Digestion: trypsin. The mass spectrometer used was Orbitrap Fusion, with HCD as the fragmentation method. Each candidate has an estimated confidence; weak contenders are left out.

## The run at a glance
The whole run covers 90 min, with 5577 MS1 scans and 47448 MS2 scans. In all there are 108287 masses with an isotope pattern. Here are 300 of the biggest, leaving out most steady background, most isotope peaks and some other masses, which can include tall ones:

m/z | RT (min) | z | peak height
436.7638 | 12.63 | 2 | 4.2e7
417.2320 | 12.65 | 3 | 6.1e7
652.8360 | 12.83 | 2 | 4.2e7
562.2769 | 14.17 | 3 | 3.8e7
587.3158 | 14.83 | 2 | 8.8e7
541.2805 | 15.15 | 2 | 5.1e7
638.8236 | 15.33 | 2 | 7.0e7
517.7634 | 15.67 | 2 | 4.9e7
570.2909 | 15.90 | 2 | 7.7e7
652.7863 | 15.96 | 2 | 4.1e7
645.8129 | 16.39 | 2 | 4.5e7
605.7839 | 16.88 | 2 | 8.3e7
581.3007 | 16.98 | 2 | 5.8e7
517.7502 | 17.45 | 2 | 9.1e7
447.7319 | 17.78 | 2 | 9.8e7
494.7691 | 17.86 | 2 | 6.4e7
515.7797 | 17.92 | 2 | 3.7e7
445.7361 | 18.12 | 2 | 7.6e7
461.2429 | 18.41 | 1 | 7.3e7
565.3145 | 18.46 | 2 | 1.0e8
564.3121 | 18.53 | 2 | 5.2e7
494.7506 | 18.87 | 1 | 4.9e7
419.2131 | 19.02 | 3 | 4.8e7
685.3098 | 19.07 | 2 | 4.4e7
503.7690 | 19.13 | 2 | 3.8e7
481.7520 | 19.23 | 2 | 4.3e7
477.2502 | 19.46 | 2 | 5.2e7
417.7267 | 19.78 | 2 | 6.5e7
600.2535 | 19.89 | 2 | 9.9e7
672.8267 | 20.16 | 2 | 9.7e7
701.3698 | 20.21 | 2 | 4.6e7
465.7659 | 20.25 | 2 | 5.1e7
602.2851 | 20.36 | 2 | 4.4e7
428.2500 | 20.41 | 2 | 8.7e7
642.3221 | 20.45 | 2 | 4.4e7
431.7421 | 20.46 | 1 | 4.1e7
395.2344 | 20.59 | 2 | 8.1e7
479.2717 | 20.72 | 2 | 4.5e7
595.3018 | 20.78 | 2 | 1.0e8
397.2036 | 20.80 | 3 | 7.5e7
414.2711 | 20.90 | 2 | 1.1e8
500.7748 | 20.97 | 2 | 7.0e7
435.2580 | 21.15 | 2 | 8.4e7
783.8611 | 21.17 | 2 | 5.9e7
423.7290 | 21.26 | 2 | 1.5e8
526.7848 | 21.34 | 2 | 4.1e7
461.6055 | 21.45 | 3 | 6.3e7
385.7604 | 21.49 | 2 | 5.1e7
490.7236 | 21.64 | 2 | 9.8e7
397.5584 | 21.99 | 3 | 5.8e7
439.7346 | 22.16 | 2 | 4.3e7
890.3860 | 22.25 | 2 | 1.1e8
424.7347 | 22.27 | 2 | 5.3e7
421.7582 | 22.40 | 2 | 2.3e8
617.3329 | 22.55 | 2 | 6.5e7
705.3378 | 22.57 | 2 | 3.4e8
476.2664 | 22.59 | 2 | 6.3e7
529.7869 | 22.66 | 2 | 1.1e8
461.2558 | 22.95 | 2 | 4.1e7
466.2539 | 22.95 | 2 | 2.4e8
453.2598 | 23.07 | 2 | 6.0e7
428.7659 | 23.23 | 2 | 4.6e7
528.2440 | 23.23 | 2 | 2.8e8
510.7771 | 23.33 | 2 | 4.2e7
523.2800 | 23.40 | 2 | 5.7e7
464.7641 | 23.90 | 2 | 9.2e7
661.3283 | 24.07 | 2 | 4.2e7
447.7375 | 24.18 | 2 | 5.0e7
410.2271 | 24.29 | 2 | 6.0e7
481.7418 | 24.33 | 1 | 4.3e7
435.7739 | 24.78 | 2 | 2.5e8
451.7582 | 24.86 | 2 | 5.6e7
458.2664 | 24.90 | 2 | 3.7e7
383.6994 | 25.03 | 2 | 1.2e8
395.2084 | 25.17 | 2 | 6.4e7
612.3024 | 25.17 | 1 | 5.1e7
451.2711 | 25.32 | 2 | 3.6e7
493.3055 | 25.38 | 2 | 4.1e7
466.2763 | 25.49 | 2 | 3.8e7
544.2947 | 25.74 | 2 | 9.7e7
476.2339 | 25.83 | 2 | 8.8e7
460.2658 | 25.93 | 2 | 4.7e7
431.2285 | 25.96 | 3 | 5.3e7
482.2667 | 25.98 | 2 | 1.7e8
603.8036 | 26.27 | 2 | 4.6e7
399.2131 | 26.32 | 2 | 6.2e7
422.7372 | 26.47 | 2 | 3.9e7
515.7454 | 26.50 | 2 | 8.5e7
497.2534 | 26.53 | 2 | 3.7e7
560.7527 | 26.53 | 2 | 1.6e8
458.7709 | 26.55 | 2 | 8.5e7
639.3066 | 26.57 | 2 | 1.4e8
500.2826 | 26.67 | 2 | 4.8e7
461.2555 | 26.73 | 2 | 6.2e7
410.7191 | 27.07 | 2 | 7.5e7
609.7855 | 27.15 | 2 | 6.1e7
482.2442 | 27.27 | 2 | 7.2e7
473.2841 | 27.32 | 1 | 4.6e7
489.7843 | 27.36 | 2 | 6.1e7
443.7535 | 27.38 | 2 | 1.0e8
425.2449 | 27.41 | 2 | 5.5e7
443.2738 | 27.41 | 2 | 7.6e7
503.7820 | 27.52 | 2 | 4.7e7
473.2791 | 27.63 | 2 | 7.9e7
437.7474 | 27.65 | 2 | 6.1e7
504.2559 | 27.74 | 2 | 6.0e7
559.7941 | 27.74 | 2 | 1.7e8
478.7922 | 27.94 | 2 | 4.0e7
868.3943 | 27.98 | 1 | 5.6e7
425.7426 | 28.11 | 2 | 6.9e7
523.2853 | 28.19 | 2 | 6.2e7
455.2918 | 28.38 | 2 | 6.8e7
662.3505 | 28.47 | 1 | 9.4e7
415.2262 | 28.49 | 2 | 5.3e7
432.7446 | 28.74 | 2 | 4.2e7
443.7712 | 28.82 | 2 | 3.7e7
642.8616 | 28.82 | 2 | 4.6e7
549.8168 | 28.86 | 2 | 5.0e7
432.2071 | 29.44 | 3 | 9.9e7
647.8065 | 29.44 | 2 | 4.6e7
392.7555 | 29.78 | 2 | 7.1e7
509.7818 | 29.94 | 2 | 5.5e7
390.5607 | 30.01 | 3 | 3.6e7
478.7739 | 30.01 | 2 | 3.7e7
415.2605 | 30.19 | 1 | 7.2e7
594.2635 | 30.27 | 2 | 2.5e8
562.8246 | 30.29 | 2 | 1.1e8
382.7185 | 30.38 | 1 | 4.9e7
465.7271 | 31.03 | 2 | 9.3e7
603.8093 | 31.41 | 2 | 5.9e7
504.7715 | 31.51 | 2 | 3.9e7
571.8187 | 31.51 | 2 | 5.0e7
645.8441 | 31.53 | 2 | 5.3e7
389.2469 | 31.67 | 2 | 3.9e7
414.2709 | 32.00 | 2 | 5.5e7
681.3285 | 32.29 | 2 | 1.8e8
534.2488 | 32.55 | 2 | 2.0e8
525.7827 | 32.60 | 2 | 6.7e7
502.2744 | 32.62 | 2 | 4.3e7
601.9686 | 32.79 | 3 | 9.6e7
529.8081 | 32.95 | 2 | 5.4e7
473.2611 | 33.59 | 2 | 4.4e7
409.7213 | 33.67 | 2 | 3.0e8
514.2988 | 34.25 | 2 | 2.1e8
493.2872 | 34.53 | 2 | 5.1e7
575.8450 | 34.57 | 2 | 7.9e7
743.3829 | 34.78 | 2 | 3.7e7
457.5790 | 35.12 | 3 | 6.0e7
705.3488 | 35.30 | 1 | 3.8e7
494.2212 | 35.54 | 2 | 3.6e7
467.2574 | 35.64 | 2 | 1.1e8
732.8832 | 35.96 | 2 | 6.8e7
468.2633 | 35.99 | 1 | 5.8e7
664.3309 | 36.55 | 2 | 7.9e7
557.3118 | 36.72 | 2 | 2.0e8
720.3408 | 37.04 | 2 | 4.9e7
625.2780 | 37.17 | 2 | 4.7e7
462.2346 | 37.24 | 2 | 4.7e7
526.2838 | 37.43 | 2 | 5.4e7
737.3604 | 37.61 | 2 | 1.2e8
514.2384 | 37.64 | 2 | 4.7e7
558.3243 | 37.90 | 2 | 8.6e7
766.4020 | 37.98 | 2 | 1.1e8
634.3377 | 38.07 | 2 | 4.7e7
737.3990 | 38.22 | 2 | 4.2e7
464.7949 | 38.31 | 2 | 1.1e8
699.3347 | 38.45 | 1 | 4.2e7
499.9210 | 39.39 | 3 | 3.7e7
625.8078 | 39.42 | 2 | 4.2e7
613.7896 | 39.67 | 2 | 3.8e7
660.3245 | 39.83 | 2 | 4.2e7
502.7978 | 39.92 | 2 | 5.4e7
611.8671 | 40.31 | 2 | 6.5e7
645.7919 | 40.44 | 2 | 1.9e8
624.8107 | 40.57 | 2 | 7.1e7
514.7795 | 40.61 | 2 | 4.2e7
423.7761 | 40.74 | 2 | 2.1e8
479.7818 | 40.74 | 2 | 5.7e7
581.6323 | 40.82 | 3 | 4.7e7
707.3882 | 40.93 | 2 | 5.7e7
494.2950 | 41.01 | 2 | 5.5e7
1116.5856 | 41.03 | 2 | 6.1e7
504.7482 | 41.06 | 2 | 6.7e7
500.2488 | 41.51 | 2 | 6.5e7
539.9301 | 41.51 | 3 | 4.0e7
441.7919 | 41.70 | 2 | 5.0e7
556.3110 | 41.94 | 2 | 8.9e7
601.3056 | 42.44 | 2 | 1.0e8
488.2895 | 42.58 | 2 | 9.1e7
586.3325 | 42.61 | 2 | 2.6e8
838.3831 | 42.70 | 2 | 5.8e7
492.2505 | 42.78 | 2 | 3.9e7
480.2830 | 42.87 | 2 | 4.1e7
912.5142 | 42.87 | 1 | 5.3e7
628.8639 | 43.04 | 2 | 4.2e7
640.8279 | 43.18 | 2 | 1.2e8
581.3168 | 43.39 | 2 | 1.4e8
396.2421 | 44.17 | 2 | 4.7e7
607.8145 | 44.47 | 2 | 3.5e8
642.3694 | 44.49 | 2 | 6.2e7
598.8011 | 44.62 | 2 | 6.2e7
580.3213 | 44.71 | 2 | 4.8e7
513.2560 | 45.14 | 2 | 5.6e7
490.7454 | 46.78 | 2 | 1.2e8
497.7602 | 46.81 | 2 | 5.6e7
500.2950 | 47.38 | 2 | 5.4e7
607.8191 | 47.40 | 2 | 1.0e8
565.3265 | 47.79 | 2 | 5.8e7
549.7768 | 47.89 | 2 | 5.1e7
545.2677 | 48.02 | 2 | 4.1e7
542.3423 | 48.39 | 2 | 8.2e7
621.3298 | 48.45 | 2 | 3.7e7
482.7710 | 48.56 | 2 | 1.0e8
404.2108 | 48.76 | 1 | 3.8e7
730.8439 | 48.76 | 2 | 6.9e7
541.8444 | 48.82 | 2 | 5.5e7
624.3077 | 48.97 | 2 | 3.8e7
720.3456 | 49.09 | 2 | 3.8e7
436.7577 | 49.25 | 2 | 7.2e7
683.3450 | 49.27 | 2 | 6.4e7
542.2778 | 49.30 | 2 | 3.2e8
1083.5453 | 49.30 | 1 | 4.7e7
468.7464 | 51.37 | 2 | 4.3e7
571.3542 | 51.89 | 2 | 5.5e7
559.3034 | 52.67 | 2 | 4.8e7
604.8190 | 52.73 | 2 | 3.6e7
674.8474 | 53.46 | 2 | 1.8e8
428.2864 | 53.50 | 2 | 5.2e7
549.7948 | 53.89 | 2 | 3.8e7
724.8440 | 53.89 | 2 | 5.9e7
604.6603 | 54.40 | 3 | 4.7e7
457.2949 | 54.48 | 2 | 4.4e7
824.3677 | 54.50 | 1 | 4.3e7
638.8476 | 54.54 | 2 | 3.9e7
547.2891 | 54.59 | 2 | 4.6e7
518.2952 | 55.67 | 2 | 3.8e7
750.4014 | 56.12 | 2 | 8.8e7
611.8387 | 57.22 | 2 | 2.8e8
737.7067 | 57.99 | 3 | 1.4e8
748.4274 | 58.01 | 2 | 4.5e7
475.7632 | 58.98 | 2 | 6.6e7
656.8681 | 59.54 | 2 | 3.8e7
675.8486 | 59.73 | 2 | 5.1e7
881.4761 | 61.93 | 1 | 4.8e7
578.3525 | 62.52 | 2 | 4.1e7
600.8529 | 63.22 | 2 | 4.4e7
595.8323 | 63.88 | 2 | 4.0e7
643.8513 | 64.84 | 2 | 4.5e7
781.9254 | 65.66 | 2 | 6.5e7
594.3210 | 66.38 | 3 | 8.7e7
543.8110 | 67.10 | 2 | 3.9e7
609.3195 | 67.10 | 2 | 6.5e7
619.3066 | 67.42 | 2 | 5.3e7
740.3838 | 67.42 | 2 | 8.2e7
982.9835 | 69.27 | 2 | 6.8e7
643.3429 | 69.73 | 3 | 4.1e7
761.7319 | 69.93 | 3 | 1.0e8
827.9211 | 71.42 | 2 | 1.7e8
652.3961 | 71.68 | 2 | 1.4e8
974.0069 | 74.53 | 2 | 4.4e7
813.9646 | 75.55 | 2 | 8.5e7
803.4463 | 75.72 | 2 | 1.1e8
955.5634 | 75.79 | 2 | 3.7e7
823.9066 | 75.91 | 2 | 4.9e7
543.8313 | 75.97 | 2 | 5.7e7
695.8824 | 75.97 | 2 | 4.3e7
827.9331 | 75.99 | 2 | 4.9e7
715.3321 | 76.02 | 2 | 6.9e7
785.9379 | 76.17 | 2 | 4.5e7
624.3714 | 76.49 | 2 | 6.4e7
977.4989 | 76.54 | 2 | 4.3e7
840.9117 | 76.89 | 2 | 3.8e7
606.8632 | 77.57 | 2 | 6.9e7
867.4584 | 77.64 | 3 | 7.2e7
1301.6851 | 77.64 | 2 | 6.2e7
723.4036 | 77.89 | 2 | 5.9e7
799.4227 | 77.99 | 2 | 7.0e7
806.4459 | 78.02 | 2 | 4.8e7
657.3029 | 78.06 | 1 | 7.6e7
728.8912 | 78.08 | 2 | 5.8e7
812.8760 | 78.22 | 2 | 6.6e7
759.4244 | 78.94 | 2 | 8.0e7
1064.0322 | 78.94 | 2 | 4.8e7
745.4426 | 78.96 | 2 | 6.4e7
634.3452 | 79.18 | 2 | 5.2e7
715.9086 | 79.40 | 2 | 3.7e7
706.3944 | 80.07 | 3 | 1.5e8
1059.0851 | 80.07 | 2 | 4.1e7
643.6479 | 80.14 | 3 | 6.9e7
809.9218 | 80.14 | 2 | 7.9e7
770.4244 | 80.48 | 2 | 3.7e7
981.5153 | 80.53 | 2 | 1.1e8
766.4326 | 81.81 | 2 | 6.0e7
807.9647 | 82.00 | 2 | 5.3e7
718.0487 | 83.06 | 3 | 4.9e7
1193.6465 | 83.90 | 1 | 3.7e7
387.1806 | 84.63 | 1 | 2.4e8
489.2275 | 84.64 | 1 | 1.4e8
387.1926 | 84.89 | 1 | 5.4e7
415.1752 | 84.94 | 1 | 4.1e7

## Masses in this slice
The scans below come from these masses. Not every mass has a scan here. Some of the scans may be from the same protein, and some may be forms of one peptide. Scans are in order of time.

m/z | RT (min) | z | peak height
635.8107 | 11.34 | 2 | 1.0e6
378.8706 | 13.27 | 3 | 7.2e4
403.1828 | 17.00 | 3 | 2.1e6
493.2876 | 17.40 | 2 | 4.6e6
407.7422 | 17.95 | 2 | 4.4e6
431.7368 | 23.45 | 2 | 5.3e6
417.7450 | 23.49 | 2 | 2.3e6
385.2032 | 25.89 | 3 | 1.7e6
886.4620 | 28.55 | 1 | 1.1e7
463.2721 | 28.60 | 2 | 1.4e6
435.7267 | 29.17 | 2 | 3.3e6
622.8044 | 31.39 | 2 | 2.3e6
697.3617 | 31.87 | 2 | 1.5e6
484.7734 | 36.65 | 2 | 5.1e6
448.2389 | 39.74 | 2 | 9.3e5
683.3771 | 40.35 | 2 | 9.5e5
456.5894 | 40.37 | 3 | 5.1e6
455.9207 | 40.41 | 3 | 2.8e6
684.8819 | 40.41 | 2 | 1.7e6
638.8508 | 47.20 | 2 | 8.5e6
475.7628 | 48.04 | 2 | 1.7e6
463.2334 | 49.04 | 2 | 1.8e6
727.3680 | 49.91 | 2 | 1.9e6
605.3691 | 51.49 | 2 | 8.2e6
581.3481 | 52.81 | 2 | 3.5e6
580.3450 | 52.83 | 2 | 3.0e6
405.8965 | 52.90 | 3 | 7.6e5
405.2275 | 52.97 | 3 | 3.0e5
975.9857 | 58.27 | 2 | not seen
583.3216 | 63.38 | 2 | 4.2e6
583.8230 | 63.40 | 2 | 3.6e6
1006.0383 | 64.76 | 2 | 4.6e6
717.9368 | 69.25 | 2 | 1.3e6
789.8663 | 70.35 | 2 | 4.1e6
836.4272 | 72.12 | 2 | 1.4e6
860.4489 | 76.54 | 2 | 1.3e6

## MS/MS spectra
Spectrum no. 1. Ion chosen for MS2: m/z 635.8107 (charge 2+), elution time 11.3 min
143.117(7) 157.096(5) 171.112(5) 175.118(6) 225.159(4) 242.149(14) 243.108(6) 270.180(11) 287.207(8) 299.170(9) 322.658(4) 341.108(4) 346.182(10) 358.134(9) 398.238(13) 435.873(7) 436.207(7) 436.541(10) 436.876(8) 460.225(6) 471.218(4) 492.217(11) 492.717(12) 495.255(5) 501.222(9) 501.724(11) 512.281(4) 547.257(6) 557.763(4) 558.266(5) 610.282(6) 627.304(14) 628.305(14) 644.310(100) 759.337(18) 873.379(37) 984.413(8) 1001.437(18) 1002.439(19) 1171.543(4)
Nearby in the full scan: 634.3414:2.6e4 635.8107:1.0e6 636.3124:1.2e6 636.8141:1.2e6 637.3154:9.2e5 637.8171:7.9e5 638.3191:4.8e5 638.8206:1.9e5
Marked peaks: 175.118 (y1) | 346.182 (y3) | 460.225 (y4) | 547.257 (y5) | 644.310 (y6) | 322.658 (y6++) | 759.337 (y7) | 873.379 (y8) | 1001.437 (y9) | 501.222 (y9++) | 557.763 (y10++) | 1171.543 (y11) | 157.096 (b2) | 270.180 (b3) | 398.238 (b4) | 512.281 (b5) | 627.304 (b6) | 984.413 (y9-NH3) | 492.217 (y9-H2O++) | 495.255 (b5-NH3) | 610.282 (b6-NH3) | 143.117 (internal-GI-CO) | 171.112 (internal-GI) | 242.149 (internal-IQ) | 243.108 (internal-QN) | 299.170 (internal-GIQ) | 358.134 (internal-QND) | 471.218 (internal-IQND) | 492.717 (y9-H2O++ iso1) | 501.724 (y9++ iso1) | 1002.439 (y9 iso1)
Possible sequences:
* VGIQNDPSNGNR [99%]

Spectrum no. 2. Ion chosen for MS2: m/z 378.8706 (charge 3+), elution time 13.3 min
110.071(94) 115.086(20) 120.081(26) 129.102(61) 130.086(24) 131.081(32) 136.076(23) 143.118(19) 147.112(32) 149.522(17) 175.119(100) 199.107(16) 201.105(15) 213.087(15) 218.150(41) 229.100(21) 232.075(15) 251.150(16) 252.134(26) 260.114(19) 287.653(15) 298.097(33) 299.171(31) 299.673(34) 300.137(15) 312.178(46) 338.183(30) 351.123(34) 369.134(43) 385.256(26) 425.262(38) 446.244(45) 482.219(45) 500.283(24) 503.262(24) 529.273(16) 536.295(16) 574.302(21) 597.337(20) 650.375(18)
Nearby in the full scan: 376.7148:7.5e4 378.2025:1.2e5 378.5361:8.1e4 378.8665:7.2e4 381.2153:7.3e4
Marked peaks: 175.119 (y1) | 312.178 (y2) | 425.262 (y3) | 650.375 (y5) | 298.097 (b2) | 369.134 (b3) | 482.219 (b4) | 536.295 (y4-NH3) | 351.123 (b3-H2O) | 110.071 (immonium H)
Possible sequences:
* HC[+57.0215]ALPQIHR selected as M+3 [99%]

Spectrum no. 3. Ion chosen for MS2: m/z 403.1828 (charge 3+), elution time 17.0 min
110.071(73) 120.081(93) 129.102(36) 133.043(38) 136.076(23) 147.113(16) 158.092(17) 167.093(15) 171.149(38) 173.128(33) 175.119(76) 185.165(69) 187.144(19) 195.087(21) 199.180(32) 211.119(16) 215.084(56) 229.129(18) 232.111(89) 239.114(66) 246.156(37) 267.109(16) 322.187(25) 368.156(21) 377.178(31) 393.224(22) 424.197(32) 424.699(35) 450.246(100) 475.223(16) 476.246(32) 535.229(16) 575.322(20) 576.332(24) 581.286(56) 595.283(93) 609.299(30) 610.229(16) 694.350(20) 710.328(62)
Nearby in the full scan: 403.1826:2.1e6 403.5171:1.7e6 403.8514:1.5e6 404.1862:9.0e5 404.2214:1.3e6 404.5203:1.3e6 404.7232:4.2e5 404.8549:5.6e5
Marked peaks: 175.119 (y1) | 246.156 (y2) | 393.224 (y3) | 450.246 (y4) | 581.286 (y5) | 710.328 (y6) | 424.197 (y7++) | 158.092 (y1-NH3) | 229.129 (y2-NH3) | 133.043 (a1) | 232.111 (a2) | 211.119 (internal-TH-CO) | 239.114 (internal-TH) | 267.109 (internal-HE) | 368.156 (internal-THE) | 110.071 (immonium H) | 120.081 (immonium F) | 424.699 (y7++ iso1)
Possible sequences:
* C[+57.0215]VTHEMGFAR [99%]

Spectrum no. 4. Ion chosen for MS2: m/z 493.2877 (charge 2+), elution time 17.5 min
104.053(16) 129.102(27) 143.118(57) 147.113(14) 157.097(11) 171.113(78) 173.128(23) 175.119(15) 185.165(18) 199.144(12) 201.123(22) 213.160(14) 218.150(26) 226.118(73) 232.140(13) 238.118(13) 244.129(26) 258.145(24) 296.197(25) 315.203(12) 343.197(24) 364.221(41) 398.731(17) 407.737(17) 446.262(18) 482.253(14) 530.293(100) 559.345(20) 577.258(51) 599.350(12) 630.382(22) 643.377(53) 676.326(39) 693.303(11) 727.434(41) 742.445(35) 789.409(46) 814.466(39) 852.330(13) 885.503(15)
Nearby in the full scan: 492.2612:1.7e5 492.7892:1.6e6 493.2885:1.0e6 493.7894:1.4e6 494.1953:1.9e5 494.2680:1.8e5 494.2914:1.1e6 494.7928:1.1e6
Marked peaks: 147.113 (y1) | 530.293 (y6) | 643.377 (y7) | 742.445 (y8) | 244.129 (b3) | 343.197 (b4) | 129.102 (y1-H2O) | 226.118 (b3-H2O) | 315.203 (a4)
Possible sequences:
* GSVVLPAGTGK [90%]
Apparently also in the isolation window: VASPAIVEAK, charge 2, m/z 492.79; its peaks: 171.113 (b2) | 218.150 (y2) | 258.145 (b3) | 446.262 (y4) | 559.345 (y5) | 630.382 (y6) | 727.434 (y7) | 814.466 (y8) | 885.503 (y9)

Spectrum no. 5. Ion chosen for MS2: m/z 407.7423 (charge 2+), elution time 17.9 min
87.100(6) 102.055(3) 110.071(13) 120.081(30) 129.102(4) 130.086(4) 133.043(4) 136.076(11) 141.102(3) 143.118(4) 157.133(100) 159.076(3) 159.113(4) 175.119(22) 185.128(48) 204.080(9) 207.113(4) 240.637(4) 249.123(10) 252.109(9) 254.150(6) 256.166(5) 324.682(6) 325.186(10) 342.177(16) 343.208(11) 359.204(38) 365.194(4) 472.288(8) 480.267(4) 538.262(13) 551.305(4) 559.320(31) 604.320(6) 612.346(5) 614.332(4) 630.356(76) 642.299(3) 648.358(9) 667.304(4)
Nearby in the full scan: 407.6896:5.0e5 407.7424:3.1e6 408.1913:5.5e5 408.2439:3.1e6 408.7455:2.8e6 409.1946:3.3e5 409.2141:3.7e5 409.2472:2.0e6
Marked peaks: 175.119 (y1) | 359.204 (y3) | 472.288 (y4) | 559.320 (y5) | 630.356 (y6) | 185.128 (b2) | 256.166 (b3) | 342.177 (y3-NH3) | 612.346 (y6-H2O) | 325.186 (b4-H2O) | 157.133 (a2) | 159.076 (internal-AS)
Possible sequences:
* ALASIPSR [99%]

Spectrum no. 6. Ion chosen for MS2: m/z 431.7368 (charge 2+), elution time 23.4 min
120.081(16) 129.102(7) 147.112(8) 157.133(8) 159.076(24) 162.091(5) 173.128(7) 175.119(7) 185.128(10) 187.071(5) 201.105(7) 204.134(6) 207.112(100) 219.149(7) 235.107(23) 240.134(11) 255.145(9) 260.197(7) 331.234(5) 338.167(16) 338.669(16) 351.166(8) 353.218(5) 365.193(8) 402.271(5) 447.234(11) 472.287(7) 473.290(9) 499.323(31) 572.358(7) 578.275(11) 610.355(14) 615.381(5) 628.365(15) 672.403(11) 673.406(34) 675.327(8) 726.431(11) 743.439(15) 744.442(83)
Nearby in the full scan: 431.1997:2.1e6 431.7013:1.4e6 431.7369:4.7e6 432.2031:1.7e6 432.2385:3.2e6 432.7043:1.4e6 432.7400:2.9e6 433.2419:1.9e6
Marked peaks: 147.112 (y1) | 260.197 (y2) | 331.234 (y3) | 402.271 (y4) | 499.323 (y5) | 628.365 (y6) | 235.107 (b2) | 129.102 (y1-H2O) | 610.355 (y6-H2O) | 207.112 (a2) | 240.134 (internal-PAA) | 353.218 (internal-PAAL) | 120.081 (immonium F)
Possible sequences:
* SFEPAALK [99%]

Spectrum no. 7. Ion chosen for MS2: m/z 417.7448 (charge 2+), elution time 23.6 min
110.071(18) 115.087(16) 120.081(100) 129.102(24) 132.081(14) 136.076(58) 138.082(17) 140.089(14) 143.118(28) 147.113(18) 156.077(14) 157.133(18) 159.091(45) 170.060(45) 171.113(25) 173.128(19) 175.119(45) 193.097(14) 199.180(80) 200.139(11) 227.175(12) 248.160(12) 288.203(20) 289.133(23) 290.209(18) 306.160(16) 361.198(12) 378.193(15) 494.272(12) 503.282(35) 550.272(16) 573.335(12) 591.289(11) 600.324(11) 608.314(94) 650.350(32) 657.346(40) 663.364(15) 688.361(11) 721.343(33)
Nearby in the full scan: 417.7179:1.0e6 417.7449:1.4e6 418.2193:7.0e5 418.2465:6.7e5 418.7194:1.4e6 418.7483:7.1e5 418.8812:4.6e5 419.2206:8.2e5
Marked peaks: 175.119 (y1) | 494.272 (y4) | 608.314 (y5) | 227.175 (b2) | 591.289 (y5-NH3) | 199.180 (a2) | 120.081 (immonium F)
Possible sequences:
* LINTAFR [95%]

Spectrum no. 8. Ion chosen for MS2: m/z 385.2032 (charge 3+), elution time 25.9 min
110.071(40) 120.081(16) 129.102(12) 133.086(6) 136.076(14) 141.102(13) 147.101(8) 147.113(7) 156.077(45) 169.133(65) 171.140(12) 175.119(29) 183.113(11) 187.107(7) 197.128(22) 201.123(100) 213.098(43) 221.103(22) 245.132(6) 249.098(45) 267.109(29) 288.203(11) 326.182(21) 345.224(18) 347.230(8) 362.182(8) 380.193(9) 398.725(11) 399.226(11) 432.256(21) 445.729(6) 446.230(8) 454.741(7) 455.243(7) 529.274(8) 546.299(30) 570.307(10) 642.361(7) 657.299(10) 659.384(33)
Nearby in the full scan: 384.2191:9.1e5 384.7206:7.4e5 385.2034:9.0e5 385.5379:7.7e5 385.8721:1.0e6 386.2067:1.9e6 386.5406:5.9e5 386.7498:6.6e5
Marked peaks: 175.119 (y1) | 288.203 (y2) | 345.224 (y3) | 432.256 (y4) | 546.299 (y5) | 659.384 (y6) | 398.725 (y7++) | 529.274 (y5-NH3) | 642.361 (y6-NH3) | 201.123 (a2) | 362.182 (internal-LEH-H2O) | 380.193 (internal-LEH) | 110.071 (immonium H)
Possible sequences:
* DLEHLNSGIR [99%]

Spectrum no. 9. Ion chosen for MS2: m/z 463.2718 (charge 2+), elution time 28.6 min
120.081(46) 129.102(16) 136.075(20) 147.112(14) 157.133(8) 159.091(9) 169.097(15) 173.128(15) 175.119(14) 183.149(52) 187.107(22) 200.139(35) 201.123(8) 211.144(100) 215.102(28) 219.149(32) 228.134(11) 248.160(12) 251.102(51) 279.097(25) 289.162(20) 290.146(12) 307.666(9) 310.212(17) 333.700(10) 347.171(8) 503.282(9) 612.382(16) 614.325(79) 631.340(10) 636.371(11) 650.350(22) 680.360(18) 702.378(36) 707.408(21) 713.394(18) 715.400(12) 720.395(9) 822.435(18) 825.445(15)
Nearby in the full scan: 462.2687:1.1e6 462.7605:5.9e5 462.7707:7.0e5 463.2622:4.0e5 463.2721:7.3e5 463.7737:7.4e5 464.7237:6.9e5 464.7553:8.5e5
Marked peaks: 147.112 (y1) | 169.097 (b2) | 720.395 (b8) | 129.102 (y1-H2O) | 187.107 (y2-NH3) | 333.700 (y7-H2O++)
Possible sequences:
* APASPKPAGK selected as M+2 [35%]
* PLVPLDGGR selected as M+2 [20%]
The evidence is split between these peptides.

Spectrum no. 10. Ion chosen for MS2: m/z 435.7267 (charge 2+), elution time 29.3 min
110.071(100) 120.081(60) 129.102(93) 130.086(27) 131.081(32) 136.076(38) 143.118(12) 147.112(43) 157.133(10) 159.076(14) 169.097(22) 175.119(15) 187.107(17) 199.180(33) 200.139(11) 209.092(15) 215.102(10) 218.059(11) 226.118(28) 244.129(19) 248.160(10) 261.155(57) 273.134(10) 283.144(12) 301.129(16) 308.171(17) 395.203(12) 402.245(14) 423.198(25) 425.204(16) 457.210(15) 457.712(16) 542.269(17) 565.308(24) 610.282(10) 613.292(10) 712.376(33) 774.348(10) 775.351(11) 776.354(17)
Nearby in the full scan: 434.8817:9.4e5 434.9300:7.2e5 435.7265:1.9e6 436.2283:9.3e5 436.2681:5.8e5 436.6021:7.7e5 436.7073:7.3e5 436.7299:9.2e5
Marked peaks: 175.119 (y1) | 402.245 (y3) | 565.308 (y4) | 712.376 (y5) | 159.076 (b2) | 131.081 (a2) | 120.081 (immonium F) | 136.076 (immonium Y)
Possible sequences:
* SAFYNLR [65%]

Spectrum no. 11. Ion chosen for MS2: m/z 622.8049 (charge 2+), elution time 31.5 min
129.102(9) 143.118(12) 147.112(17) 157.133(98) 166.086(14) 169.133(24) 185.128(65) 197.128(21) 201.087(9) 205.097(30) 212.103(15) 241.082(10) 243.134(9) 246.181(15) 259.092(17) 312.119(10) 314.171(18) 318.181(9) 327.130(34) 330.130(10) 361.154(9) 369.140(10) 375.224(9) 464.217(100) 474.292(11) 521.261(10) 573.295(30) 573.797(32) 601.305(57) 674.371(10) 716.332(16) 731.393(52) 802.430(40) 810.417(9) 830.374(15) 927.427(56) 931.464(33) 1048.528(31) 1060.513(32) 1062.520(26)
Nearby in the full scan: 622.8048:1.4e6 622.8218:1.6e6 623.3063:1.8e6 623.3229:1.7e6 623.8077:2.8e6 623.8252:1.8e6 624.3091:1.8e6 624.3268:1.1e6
Marked peaks: 601.305 (y6) | 716.332 (y7) | 830.374 (y8) | 927.427 (y9) | 464.217 (y9++) | 205.097 (b2) | 318.181 (b3) | 327.130 (internal-PND)
Possible sequences:
* FGLPNDPTNGGR [90%]
Apparently also in the isolation window: ALEEAGAEVEVK, charge 2, m/z 622.82; its peaks: 147.112 (y1) | 185.128 (b2) | 246.181 (y2) | 314.171 (b3) | 375.224 (y3) | 474.292 (y4) | 674.371 (y6) | 731.393 (y7) | 802.430 (y8) | 1060.513 (y10)

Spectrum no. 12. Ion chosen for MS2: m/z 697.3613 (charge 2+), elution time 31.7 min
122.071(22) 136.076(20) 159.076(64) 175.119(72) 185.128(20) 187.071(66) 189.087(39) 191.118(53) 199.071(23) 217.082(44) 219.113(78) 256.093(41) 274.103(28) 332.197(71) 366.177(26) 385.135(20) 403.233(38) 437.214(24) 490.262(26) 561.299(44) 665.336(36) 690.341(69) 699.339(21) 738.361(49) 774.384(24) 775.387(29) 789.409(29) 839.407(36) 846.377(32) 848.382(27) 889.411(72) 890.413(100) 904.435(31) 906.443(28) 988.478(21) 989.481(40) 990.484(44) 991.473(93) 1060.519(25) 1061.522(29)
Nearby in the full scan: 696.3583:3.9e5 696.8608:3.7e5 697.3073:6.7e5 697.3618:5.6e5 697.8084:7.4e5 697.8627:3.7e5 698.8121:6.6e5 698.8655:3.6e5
Marked peaks: 332.197 (y4) | 403.233 (y5) | 490.262 (y6) | 561.299 (y7) | 690.341 (y8) | 789.409 (y9) | 904.435 (b8) | 991.473 (b9)
Possible sequences:
* RFVSDVEASAGAGK [55%]

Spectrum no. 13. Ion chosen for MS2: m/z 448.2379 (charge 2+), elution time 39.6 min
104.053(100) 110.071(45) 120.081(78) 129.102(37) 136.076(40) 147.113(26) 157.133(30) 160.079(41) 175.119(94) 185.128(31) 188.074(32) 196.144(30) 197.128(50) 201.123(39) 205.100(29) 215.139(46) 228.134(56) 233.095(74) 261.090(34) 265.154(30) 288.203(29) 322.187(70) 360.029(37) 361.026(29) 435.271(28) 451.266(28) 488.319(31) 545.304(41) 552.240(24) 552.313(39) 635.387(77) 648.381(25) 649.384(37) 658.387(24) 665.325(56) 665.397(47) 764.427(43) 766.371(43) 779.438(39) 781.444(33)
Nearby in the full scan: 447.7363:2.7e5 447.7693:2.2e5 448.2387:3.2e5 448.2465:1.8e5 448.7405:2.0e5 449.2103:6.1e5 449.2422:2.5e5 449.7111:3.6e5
Marked peaks: 175.119 (y1) | 288.203 (y2) | 488.319 (y4) | 635.387 (y5) | 764.427 (y6) | 261.090 (b2) | 233.095 (a2) | 104.053 (immonium M) | 120.081 (immonium F)
Possible sequences:
* MEFTVIR [99%]
Apparently also in the isolation window: INLTLYR, charge 2, m/z 446.77; its peaks: 228.134 (b2) | 451.266 (y3) | 552.313 (y4) | 665.397 (y5) | 779.438 (y6)

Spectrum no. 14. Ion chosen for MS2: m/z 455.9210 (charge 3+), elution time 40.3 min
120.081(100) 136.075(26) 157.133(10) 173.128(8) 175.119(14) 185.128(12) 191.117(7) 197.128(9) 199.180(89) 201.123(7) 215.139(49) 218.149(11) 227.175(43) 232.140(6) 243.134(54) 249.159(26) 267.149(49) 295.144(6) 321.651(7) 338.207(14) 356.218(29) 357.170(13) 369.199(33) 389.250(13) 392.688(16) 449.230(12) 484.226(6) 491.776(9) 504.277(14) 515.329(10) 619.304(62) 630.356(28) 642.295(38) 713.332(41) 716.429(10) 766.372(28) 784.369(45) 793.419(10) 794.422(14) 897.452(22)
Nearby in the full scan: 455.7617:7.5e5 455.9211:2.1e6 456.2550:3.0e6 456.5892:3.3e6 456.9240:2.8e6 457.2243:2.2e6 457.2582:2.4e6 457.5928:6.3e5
Marked peaks: 175.119 (y1) | 232.140 (y2) | 369.199 (y3) | 484.226 (y4) | 642.295 (y6) | 321.651 (y6++) | 713.332 (y7) | 357.170 (y7++) | 784.369 (y8) | 392.688 (y8++) | 897.452 (y9) | 449.230 (y9++) | 227.175 (b2) | 356.218 (b3) | 338.207 (b3-H2O) | 199.180 (a2) | 157.133 (internal-LA-CO) | 185.128 (internal-LA) | 215.139 (internal-LE-CO) | 243.134 (internal-LE)
Possible sequences:
* ILEILAAGTDHGR [99%]

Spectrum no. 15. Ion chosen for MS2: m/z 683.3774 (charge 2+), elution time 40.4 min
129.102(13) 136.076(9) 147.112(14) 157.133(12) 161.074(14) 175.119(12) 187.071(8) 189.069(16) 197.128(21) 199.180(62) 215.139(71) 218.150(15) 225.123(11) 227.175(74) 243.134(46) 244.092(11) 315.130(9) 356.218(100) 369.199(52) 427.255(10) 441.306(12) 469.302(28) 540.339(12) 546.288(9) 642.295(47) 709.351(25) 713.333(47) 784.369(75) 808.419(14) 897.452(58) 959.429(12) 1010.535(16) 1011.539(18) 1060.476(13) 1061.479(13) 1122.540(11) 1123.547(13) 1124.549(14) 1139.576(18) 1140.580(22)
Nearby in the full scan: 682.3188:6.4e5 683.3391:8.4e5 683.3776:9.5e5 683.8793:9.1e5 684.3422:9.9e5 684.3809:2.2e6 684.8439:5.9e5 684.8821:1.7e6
Same neutral mass as scan 14, at another charge and at about the same time. Recurring here: that scan's b2, b3, y1, y3, y6, y7, y8 and y9.
Marked peaks: 175.119 (y1) | 369.199 (y3) | 642.295 (y6) | 713.333 (y7) | 784.369 (y8) | 897.452 (y9) | 1010.535 (y10) | 1139.576 (y11) | 227.175 (b2) | 356.218 (b3) | 469.302 (b4) | 199.180 (a2) | 441.306 (a4) | 215.139 (internal-LE-CO) | 225.123 (internal-LE-H2O) | 243.134 (internal-LE) | 427.255 (internal-EILA) | 1011.539 (y10 iso1) | 1140.580 (y11 iso1)
Possible sequences:
* ILEILAAGTDHGR [99%]

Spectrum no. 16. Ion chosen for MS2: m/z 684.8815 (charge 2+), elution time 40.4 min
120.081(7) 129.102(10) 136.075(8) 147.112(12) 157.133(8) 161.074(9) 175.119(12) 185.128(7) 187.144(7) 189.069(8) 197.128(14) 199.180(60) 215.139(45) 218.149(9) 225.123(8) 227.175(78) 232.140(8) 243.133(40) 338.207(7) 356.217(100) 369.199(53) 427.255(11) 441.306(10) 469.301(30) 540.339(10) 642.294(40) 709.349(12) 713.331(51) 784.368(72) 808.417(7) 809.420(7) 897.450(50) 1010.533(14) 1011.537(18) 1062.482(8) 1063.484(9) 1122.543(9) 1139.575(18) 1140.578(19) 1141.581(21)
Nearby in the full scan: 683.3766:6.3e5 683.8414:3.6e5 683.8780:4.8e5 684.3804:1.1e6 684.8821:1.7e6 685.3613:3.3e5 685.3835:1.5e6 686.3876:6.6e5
Marked peaks: 175.119 (y1) | 232.140 (y2) | 369.199 (y3) | 642.294 (y6) | 713.331 (y7) | 784.368 (y8) | 897.450 (y9) | 1010.533 (y10) | 1139.575 (y11) | 227.175 (b2) | 356.217 (b3) | 469.301 (b4) | 1122.543 (y11-NH3) | 338.207 (b3-H2O) | 199.180 (a2) | 441.306 (a4) | 157.133 (internal-LA-CO) | 185.128 (internal-LA) | 215.139 (internal-LE-CO) | 225.123 (internal-LE-H2O) | 243.133 (internal-LE) | 427.255 (internal-EILA) | 1011.537 (y10 iso1) | 1140.578 (y11 iso1) | 1141.581 (y11 iso2)
Possible sequences:
* ILEILAAGTDHGR selected as M+3 [99%]

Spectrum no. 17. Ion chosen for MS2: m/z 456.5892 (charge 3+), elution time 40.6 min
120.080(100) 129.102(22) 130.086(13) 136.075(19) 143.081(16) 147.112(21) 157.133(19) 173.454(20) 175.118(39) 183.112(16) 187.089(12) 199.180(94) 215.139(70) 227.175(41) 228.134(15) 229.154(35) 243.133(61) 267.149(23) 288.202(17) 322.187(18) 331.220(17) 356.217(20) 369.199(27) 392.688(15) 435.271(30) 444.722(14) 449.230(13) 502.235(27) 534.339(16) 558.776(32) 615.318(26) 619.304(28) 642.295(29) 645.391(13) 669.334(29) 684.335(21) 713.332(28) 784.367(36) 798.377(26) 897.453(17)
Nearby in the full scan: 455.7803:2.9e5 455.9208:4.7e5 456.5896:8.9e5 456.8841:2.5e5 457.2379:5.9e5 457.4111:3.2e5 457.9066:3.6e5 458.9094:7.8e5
Marked peaks: 175.118 (y1) | 369.199 (y3) | 642.295 (y6) | 713.332 (y7) | 784.367 (y8) | 392.688 (y8++) | 897.453 (y9) | 449.230 (y9++) | 227.175 (b2) | 356.217 (b3) | 199.180 (a2)
Possible sequences:
* ILEILAAGTDHGR selected as M+2 [99%]

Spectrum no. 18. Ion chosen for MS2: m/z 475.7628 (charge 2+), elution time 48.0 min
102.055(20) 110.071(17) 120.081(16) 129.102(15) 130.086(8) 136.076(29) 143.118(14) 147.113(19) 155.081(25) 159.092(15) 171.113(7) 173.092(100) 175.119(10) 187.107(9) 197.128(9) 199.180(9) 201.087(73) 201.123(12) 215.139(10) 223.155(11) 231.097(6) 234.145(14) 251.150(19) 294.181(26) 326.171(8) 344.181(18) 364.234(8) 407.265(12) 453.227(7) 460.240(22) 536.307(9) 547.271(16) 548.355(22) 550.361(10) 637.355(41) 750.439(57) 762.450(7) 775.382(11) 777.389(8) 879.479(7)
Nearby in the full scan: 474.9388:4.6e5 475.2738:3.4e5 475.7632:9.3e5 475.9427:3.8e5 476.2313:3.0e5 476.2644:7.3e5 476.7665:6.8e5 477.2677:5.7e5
Marked peaks: 147.113 (y1) | 294.181 (y2) | 407.265 (y3) | 536.307 (y4) | 637.355 (y5) | 750.439 (y6) | 879.479 (y7) | 201.087 (b2) | 129.102 (y1-H2O) | 130.086 (y1-NH3) | 173.092 (a2) | 197.128 (internal-IT-H2O) | 215.139 (internal-IT) | 231.097 (internal-TE) | 326.171 (internal-EIT-H2O) | 344.181 (internal-EIT) | 102.055 (immonium E) | 120.081 (immonium F)
Possible sequences:
* AEITELFK [99%]
Apparently also in the isolation window: HILIAVDLSPESK, charge 3, m/z 474.60; its peaks: 234.145 (y2) | 251.150 (b2) | 364.234 (b3) | 460.240 (y4) | 547.271 (y5) | 548.355 (b5) | 762.450 (b7) | 775.382 (y7)

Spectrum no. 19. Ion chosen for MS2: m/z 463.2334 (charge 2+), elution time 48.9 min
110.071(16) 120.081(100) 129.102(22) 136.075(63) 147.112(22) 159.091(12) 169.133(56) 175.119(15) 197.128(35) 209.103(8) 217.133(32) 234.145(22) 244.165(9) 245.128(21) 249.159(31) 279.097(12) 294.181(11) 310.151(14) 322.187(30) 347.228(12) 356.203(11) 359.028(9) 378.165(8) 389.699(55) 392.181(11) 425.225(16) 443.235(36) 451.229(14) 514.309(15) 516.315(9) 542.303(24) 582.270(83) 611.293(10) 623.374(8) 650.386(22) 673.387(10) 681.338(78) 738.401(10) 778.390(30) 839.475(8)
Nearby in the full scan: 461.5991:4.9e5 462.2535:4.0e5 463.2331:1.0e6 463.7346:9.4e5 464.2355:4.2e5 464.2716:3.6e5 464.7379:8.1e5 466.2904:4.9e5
Marked peaks: 175.119 (y1) | 322.187 (y2) | 451.229 (y3) | 582.270 (y4) | 681.338 (y5) | 778.390 (y6) | 389.699 (y6++) | 245.128 (b2) | 217.133 (a2) | 169.133 (internal-PV-CO) | 197.128 (internal-PV) | 120.081 (immonium F)
Possible sequences:
* FPVMEFR [99%]

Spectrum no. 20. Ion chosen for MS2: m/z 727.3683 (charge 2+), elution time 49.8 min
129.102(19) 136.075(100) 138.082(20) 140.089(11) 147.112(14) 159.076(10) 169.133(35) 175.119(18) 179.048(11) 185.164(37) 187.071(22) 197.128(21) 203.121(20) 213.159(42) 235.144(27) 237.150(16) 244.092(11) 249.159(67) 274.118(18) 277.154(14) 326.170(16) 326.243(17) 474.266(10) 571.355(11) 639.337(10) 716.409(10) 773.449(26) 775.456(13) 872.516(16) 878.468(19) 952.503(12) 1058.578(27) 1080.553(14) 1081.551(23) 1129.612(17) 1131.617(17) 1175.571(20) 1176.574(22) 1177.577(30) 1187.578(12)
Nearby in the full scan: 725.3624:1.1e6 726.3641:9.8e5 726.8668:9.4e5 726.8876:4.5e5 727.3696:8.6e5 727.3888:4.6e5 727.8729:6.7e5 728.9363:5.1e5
Marked peaks: 175.119 (y1) | 474.266 (y4) | 878.468 (y7) | 187.071 (b2) | 244.092 (b3) | 159.076 (a2) | 136.075 (immonium Y)
Possible sequences:
* DAGETVYQIGEIR selected as M+3 [60%]

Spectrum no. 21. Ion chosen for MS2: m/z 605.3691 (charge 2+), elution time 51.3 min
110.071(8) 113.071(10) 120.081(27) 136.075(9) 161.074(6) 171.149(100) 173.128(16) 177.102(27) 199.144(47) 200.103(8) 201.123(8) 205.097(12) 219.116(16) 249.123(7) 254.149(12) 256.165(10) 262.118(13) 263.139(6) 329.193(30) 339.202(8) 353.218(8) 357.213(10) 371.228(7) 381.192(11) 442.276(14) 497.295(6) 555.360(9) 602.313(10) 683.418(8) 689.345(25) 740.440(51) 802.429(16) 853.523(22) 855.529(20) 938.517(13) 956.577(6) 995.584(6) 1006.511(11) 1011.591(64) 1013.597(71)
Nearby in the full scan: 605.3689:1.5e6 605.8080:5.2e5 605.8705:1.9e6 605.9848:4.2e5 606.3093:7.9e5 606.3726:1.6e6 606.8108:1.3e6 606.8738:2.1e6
Marked peaks: 329.193 (y3) | 442.276 (y4) | 555.360 (y5) | 683.418 (y6) | 740.440 (y7) | 853.523 (y8) | 1011.591 (y10) | 199.144 (b2) | 256.165 (b3) | 357.213 (b4) | 497.295 (y10-H2O++) | 339.202 (b4-H2O) | 171.149 (a2) | 371.228 (internal-VGTL)
Possible sequences:
* VVGTLGQILGPR [99%]

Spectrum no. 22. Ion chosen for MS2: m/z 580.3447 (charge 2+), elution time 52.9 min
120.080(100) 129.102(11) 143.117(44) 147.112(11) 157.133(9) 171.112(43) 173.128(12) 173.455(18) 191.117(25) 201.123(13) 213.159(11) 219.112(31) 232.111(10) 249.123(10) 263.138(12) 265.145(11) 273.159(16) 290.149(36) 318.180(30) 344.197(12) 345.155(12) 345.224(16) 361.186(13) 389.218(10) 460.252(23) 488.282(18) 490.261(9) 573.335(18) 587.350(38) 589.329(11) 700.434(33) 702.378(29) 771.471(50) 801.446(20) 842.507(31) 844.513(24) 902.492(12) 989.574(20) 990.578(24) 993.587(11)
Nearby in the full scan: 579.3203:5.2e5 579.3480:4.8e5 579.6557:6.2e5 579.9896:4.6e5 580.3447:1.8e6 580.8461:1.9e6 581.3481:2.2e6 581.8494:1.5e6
Marked peaks: 147.112 (y1) | 488.282 (y4) | 587.350 (y5) | 700.434 (y6) | 771.471 (y7) | 842.507 (y8) | 989.574 (y9) | 171.112 (b2) | 318.180 (b3) | 389.218 (b4) | 460.252 (b5) | 573.335 (b6) | 129.102 (y1-H2O) | 143.117 (a2) | 191.117 (internal-AF-CO) | 213.159 (internal-IV) | 219.112 (internal-AF) | 290.149 (internal-AFA) | 361.186 (internal-AFAA) | 120.080 (immonium F) | 990.578 (y9 iso1)
Possible sequences:
* VAFAAIVNQVK [99%]

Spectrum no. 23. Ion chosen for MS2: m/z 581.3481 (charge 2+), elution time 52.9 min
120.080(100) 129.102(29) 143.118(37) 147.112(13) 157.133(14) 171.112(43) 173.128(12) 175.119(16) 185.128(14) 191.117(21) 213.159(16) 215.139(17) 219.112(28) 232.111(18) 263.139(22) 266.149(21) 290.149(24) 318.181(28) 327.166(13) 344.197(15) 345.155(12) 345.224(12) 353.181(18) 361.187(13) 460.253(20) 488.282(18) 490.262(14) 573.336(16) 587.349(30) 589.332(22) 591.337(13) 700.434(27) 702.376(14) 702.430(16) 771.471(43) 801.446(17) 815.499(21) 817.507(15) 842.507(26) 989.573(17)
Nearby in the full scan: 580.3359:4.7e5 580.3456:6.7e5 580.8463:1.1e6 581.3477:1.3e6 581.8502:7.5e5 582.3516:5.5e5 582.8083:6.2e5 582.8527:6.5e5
Marked peaks: 147.112 (y1) | 488.282 (y4) | 587.349 (y5) | 700.434 (y6) | 771.471 (y7) | 842.507 (y8) | 989.573 (y9) | 171.112 (b2) | 318.181 (b3) | 460.253 (b5) | 573.336 (b6) | 129.102 (y1-H2O) | 143.118 (a2) | 157.133 (internal-AI-CO) | 185.128 (internal-AI) | 191.117 (internal-AF-CO) | 213.159 (internal-IV) | 219.112 (internal-AF) | 290.149 (internal-AFA) | 361.187 (internal-AFAA) | 120.080 (immonium F)
Possible sequences:
* VAFAAIVNQVK selected as M+2 [99%]

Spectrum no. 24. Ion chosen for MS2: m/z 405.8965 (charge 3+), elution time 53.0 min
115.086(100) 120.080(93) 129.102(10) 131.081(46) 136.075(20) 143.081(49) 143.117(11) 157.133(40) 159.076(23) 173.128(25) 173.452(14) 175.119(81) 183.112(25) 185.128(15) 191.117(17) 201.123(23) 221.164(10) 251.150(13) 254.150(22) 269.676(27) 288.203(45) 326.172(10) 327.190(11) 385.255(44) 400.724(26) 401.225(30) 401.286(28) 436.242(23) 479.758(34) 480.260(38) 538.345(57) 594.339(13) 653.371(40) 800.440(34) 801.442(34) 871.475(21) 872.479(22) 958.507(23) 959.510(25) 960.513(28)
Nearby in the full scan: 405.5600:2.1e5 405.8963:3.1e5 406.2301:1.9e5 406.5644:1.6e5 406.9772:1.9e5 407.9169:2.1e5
Marked peaks: 175.119 (y1) | 288.203 (y2) | 401.286 (y3) | 538.345 (y4) | 269.676 (y4++) | 653.371 (y5) | 327.190 (y5++) | 800.440 (y6) | 400.724 (y6++) | 871.475 (y7) | 436.242 (y7++) | 958.507 (y8) | 479.758 (y8++) | 143.081 (b2) | 115.086 (a2) | 131.081 (internal-SA-CO) | 157.133 (internal-AL-CO) | 159.076 (internal-SA) | 173.128 (internal-LS-CO) | 183.112 (internal-LS-H2O) | 185.128 (internal-AL) | 201.123 (internal-LS) | 251.150 (internal-HL) | 120.080 (immonium F) | 401.225 (y6++ iso1) | 480.260 (y8++ iso1) | 801.442 (y6 iso1) | 872.479 (y7 iso1) | 959.510 (y8 iso1) | 960.513 (y8 iso2)
Possible sequences:
* AALSAFDHLIR selected as M+2 [99%]

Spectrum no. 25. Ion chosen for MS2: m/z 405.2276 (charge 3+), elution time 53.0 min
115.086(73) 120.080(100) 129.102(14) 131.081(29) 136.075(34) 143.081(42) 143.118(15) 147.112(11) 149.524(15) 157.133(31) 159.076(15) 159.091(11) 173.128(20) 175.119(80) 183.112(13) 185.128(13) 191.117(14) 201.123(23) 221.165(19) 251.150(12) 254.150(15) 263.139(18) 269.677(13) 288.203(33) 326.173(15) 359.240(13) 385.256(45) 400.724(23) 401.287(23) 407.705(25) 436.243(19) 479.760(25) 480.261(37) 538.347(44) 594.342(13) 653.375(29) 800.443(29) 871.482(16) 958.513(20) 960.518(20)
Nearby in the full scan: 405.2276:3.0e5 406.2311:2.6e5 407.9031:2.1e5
Marked peaks: 175.119 (y1) | 288.203 (y2) | 401.287 (y3) | 538.347 (y4) | 269.677 (y4++) | 653.375 (y5) | 800.443 (y6) | 400.724 (y6++) | 871.482 (y7) | 436.243 (y7++) | 958.513 (y8) | 479.760 (y8++) | 143.081 (b2) | 115.086 (a2) | 131.081 (internal-SA-CO) | 157.133 (internal-AL-CO) | 159.076 (internal-SA) | 173.128 (internal-LS-CO) | 183.112 (internal-LS-H2O) | 185.128 (internal-AL) | 201.123 (internal-LS) | 251.150 (internal-HL) | 120.080 (immonium F)
Possible sequences:
* AALSAFDHLIR [99%]

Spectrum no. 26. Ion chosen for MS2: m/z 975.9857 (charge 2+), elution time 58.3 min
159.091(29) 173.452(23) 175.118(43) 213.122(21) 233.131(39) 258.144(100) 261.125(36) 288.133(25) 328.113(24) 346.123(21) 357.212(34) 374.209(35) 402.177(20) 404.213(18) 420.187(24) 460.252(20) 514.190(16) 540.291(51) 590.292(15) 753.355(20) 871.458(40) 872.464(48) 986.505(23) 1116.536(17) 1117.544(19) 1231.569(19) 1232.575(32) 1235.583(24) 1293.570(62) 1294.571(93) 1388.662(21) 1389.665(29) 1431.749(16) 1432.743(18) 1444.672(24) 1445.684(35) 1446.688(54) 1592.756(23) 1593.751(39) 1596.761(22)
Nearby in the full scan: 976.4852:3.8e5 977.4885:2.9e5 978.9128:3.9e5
Marked peaks: 175.118 (y1) | 871.458 (y7) | 1116.536 (y9) | 1231.569 (y10) | 1444.672 (y13) | 258.144 (b3) | 357.212 (b4) | 872.464 (y7 iso1) | 1117.544 (y9 iso1) | 1232.575 (y10 iso1) | 1445.684 (y13 iso1) | 1446.688 (y13 iso2)
Possible sequences:
* SAVVFGGVDMNPQTEQLR selected as M+3 [90%]

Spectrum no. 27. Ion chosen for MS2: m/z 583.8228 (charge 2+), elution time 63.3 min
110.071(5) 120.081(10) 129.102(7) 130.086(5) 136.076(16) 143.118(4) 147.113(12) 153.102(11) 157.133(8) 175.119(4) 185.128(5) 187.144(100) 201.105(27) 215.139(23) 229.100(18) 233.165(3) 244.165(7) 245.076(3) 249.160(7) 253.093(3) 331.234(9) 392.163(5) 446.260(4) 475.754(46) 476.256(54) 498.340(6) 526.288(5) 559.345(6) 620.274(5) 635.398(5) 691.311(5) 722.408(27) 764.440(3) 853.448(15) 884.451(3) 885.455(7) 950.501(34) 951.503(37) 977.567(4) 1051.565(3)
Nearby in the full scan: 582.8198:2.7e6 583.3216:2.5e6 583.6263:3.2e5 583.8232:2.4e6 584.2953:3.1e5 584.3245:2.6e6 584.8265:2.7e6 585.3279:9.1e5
Marked peaks: 147.113 (y1) | 331.234 (y3) | 446.260 (y4) | 559.345 (y5) | 722.408 (y6) | 853.448 (y7) | 950.501 (y8) | 475.754 (y8++) | 215.139 (b2) | 129.102 (y1-H2O) | 130.086 (y1-NH3) | 187.144 (a2) | 157.133 (internal-AL-CO) | 185.128 (internal-AL) | 201.105 (internal-PM-CO) | 229.100 (internal-PM) | 392.163 (internal-PMY) | 620.274 (internal-PMYLD) | 691.311 (internal-PMYLDA) | 136.076 (immonium Y) | 476.256 (y8++ iso1) | 951.503 (y8 iso1)
Possible sequences:
* TLPMYLDALK selected as M+2 [99%]

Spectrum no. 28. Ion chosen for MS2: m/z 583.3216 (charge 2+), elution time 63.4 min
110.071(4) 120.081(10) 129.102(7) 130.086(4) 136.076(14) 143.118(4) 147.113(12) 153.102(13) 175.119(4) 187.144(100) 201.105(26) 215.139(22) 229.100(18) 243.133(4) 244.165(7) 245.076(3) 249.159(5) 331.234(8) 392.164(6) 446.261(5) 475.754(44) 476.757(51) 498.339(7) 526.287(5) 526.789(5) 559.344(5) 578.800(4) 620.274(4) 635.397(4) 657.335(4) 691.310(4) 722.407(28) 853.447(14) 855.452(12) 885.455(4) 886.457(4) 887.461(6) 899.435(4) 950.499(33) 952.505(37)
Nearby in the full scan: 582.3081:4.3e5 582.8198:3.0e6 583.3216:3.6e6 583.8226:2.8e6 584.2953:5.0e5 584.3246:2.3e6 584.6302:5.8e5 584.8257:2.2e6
Marked peaks: 147.113 (y1) | 331.234 (y3) | 446.261 (y4) | 559.344 (y5) | 722.407 (y6) | 853.447 (y7) | 950.499 (y8) | 475.754 (y8++) | 215.139 (b2) | 129.102 (y1-H2O) | 130.086 (y1-NH3) | 187.144 (a2) | 201.105 (internal-PM-CO) | 229.100 (internal-PM) | 392.164 (internal-PMY) | 620.274 (internal-PMYLD) | 691.310 (internal-PMYLDA) | 136.076 (immonium Y)
Possible sequences:
* TLPMYLDALK selected as M+1 [99%]

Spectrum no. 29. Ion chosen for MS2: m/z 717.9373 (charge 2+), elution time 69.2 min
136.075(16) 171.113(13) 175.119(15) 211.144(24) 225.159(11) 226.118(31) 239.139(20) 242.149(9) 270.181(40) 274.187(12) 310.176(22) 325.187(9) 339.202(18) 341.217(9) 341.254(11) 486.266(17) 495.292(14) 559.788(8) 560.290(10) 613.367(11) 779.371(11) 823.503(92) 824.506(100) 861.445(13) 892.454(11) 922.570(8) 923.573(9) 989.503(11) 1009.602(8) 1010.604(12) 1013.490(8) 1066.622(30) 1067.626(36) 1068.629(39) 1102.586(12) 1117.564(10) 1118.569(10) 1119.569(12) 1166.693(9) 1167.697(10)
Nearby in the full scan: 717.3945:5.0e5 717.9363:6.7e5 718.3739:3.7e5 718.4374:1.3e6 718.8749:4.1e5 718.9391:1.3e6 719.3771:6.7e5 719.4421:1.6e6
Marked peaks: 175.119 (y1) | 613.367 (y5) | 823.503 (y7) | 922.570 (y8) | 1009.602 (y9) | 1066.622 (y10) | 171.113 (b2) | 270.181 (b3) | 495.292 (b6-H2O) | 923.573 (y8 iso1) | 1067.626 (y10 iso1) | 1068.629 (y10 iso2)
Possible sequences:
* LGVVGSVPIPEVIR [99%]

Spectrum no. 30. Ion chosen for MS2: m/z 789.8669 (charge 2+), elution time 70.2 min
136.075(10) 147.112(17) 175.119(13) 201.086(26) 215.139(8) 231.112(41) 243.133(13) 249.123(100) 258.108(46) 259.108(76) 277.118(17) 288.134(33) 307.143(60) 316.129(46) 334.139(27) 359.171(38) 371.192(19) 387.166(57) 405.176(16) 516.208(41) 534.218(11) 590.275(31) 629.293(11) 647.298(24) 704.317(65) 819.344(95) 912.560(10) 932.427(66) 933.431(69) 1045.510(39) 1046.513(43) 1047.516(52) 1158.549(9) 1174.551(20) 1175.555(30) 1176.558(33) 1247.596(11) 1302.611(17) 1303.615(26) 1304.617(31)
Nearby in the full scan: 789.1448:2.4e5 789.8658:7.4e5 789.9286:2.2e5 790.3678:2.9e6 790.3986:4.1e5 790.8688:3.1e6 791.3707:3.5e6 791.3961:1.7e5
Marked peaks: 147.112 (y1) | 307.143 (y2) | 590.275 (y4) | 704.317 (y6) | 819.344 (y7) | 1045.510 (y9) | 1174.551 (y10) | 1302.611 (y12) | 277.118 (b2) | 334.139 (b3) | 405.176 (b4) | 534.218 (b5) | 647.298 (b6) | 932.427 (b9) | 259.108 (b2-H2O) | 316.129 (b3-H2O) | 387.166 (b4-H2O) | 516.208 (b5-H2O) | 629.293 (b6-H2O) | 249.123 (a2) | 201.086 (internal-AE) | 215.139 (internal-EL-CO) | 243.133 (internal-EL) | 258.108 (internal-GAE) | 371.192 (internal-GAEL) | 933.431 (b9 iso1) | 1046.513 (y9 iso1) | 1047.516 (y9 iso2) | 1303.615 (y12 iso1) | 1304.617 (y12 iso2)
Possible sequences:
* EFGAELIDGGPWC[+57.0215]K [99%]

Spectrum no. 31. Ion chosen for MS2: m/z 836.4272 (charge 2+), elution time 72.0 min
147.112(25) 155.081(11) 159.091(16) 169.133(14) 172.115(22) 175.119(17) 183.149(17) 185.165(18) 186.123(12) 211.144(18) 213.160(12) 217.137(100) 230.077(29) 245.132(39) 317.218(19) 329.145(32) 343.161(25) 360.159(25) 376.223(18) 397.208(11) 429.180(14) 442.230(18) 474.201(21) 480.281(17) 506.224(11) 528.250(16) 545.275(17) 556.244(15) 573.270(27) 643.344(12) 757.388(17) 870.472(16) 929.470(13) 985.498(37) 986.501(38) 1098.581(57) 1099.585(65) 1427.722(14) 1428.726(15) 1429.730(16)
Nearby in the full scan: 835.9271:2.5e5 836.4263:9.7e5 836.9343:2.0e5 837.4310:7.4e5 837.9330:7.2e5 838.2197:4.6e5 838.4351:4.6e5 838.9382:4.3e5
Marked peaks: 147.112 (y1) | 317.218 (y3) | 480.281 (y4) | 643.344 (y5) | 757.388 (y6) | 870.472 (y7) | 985.498 (y8) | 1098.581 (y9) | 245.132 (b2) | 360.159 (b3) | 474.201 (b4) | 573.270 (b5) | 556.244 (b5-NH3) | 217.137 (a2) | 545.275 (a5) | 185.165 (internal-VI-CO) | 213.160 (internal-VI) | 230.077 (internal-DN) | 329.145 (internal-DNV) | 343.161 (internal-LDN) | 442.230 (internal-LDNV) | 506.224 (internal-DINY) | 986.501 (y8 iso1) | 1099.585 (y9 iso1)
Possible sequences:
* MLDNVIDINYYAVK selected as M+1 [99%]

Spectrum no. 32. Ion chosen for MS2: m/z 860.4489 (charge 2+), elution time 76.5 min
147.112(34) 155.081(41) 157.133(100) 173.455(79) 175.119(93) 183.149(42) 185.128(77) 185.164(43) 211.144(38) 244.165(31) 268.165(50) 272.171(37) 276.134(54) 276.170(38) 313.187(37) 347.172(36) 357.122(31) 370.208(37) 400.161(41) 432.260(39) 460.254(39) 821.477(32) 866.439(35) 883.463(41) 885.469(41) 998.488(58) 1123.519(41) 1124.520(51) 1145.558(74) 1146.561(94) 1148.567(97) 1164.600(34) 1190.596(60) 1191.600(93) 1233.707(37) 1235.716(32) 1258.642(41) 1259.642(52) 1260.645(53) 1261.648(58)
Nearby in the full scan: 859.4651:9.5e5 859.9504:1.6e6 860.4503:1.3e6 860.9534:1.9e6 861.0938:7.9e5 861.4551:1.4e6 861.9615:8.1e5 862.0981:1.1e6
Marked peaks: 175.119 (y1) | 883.463 (y7) | 998.488 (y8) | 1145.558 (y9) | 1258.642 (y10) | 185.128 (b2) | 313.187 (b4) | 460.254 (b5) | 866.439 (y7-NH3) | 157.133 (a2) | 432.260 (a5) | 276.134 (internal-AGF) | 1146.561 (y9 iso1) | 1259.642 (y10 iso1) | 1260.645 (y10 iso2) | 1261.648 (y10 iso3)
Possible sequences:
* ALAGFLFDSEEHLIR selected as M+2 [99%]

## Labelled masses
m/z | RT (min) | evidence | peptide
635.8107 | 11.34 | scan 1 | VGIQNDPSNGNR
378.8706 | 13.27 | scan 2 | HC[+57.0215]ALPQIHR selected as M+3
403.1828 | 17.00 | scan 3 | C[+57.0215]VTHEMGFAR
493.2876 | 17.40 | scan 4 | GSVVLPAGTGK
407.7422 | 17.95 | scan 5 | ALASIPSR
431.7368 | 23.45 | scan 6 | SFEPAALK
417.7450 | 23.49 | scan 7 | LINTAFR
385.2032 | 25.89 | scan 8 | DLEHLNSGIR
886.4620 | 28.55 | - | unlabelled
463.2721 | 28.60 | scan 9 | APASPKPAGK selected as M+2 (only a guess)
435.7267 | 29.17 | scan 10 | SAFYNLR (uncertain)
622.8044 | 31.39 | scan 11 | FGLPNDPTNGGR
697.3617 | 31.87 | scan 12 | RFVSDVEASAGAGK (uncertain)
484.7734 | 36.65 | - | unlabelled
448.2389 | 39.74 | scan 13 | MEFTVIR
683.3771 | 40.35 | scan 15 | ILEILAAGTDHGR
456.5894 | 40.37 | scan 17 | ILEILAAGTDHGR selected as M+2
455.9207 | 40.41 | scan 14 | ILEILAAGTDHGR
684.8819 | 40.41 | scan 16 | ILEILAAGTDHGR selected as M+3
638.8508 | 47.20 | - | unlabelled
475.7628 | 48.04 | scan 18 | AEITELFK
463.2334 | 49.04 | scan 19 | FPVMEFR
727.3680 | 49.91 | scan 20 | DAGETVYQIGEIR selected as M+3 (uncertain)
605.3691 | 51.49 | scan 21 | VVGTLGQILGPR
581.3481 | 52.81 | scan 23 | VAFAAIVNQVK selected as M+2
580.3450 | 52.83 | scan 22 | VAFAAIVNQVK
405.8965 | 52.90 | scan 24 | AALSAFDHLIR selected as M+2
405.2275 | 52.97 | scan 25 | AALSAFDHLIR
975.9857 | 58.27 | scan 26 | SAVVFGGVDMNPQTEQLR selected as M+3
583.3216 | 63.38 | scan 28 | TLPMYLDALK selected as M+1
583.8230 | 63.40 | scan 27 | TLPMYLDALK selected as M+2
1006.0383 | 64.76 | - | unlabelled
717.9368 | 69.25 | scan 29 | LGVVGSVPIPEVIR
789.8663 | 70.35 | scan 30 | EFGAELIDGGPWC[+57.0215]K
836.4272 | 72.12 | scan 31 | MLDNVIDINYYAVK selected as M+1
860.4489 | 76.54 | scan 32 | ALAGFLFDSEEHLIR selected as M+2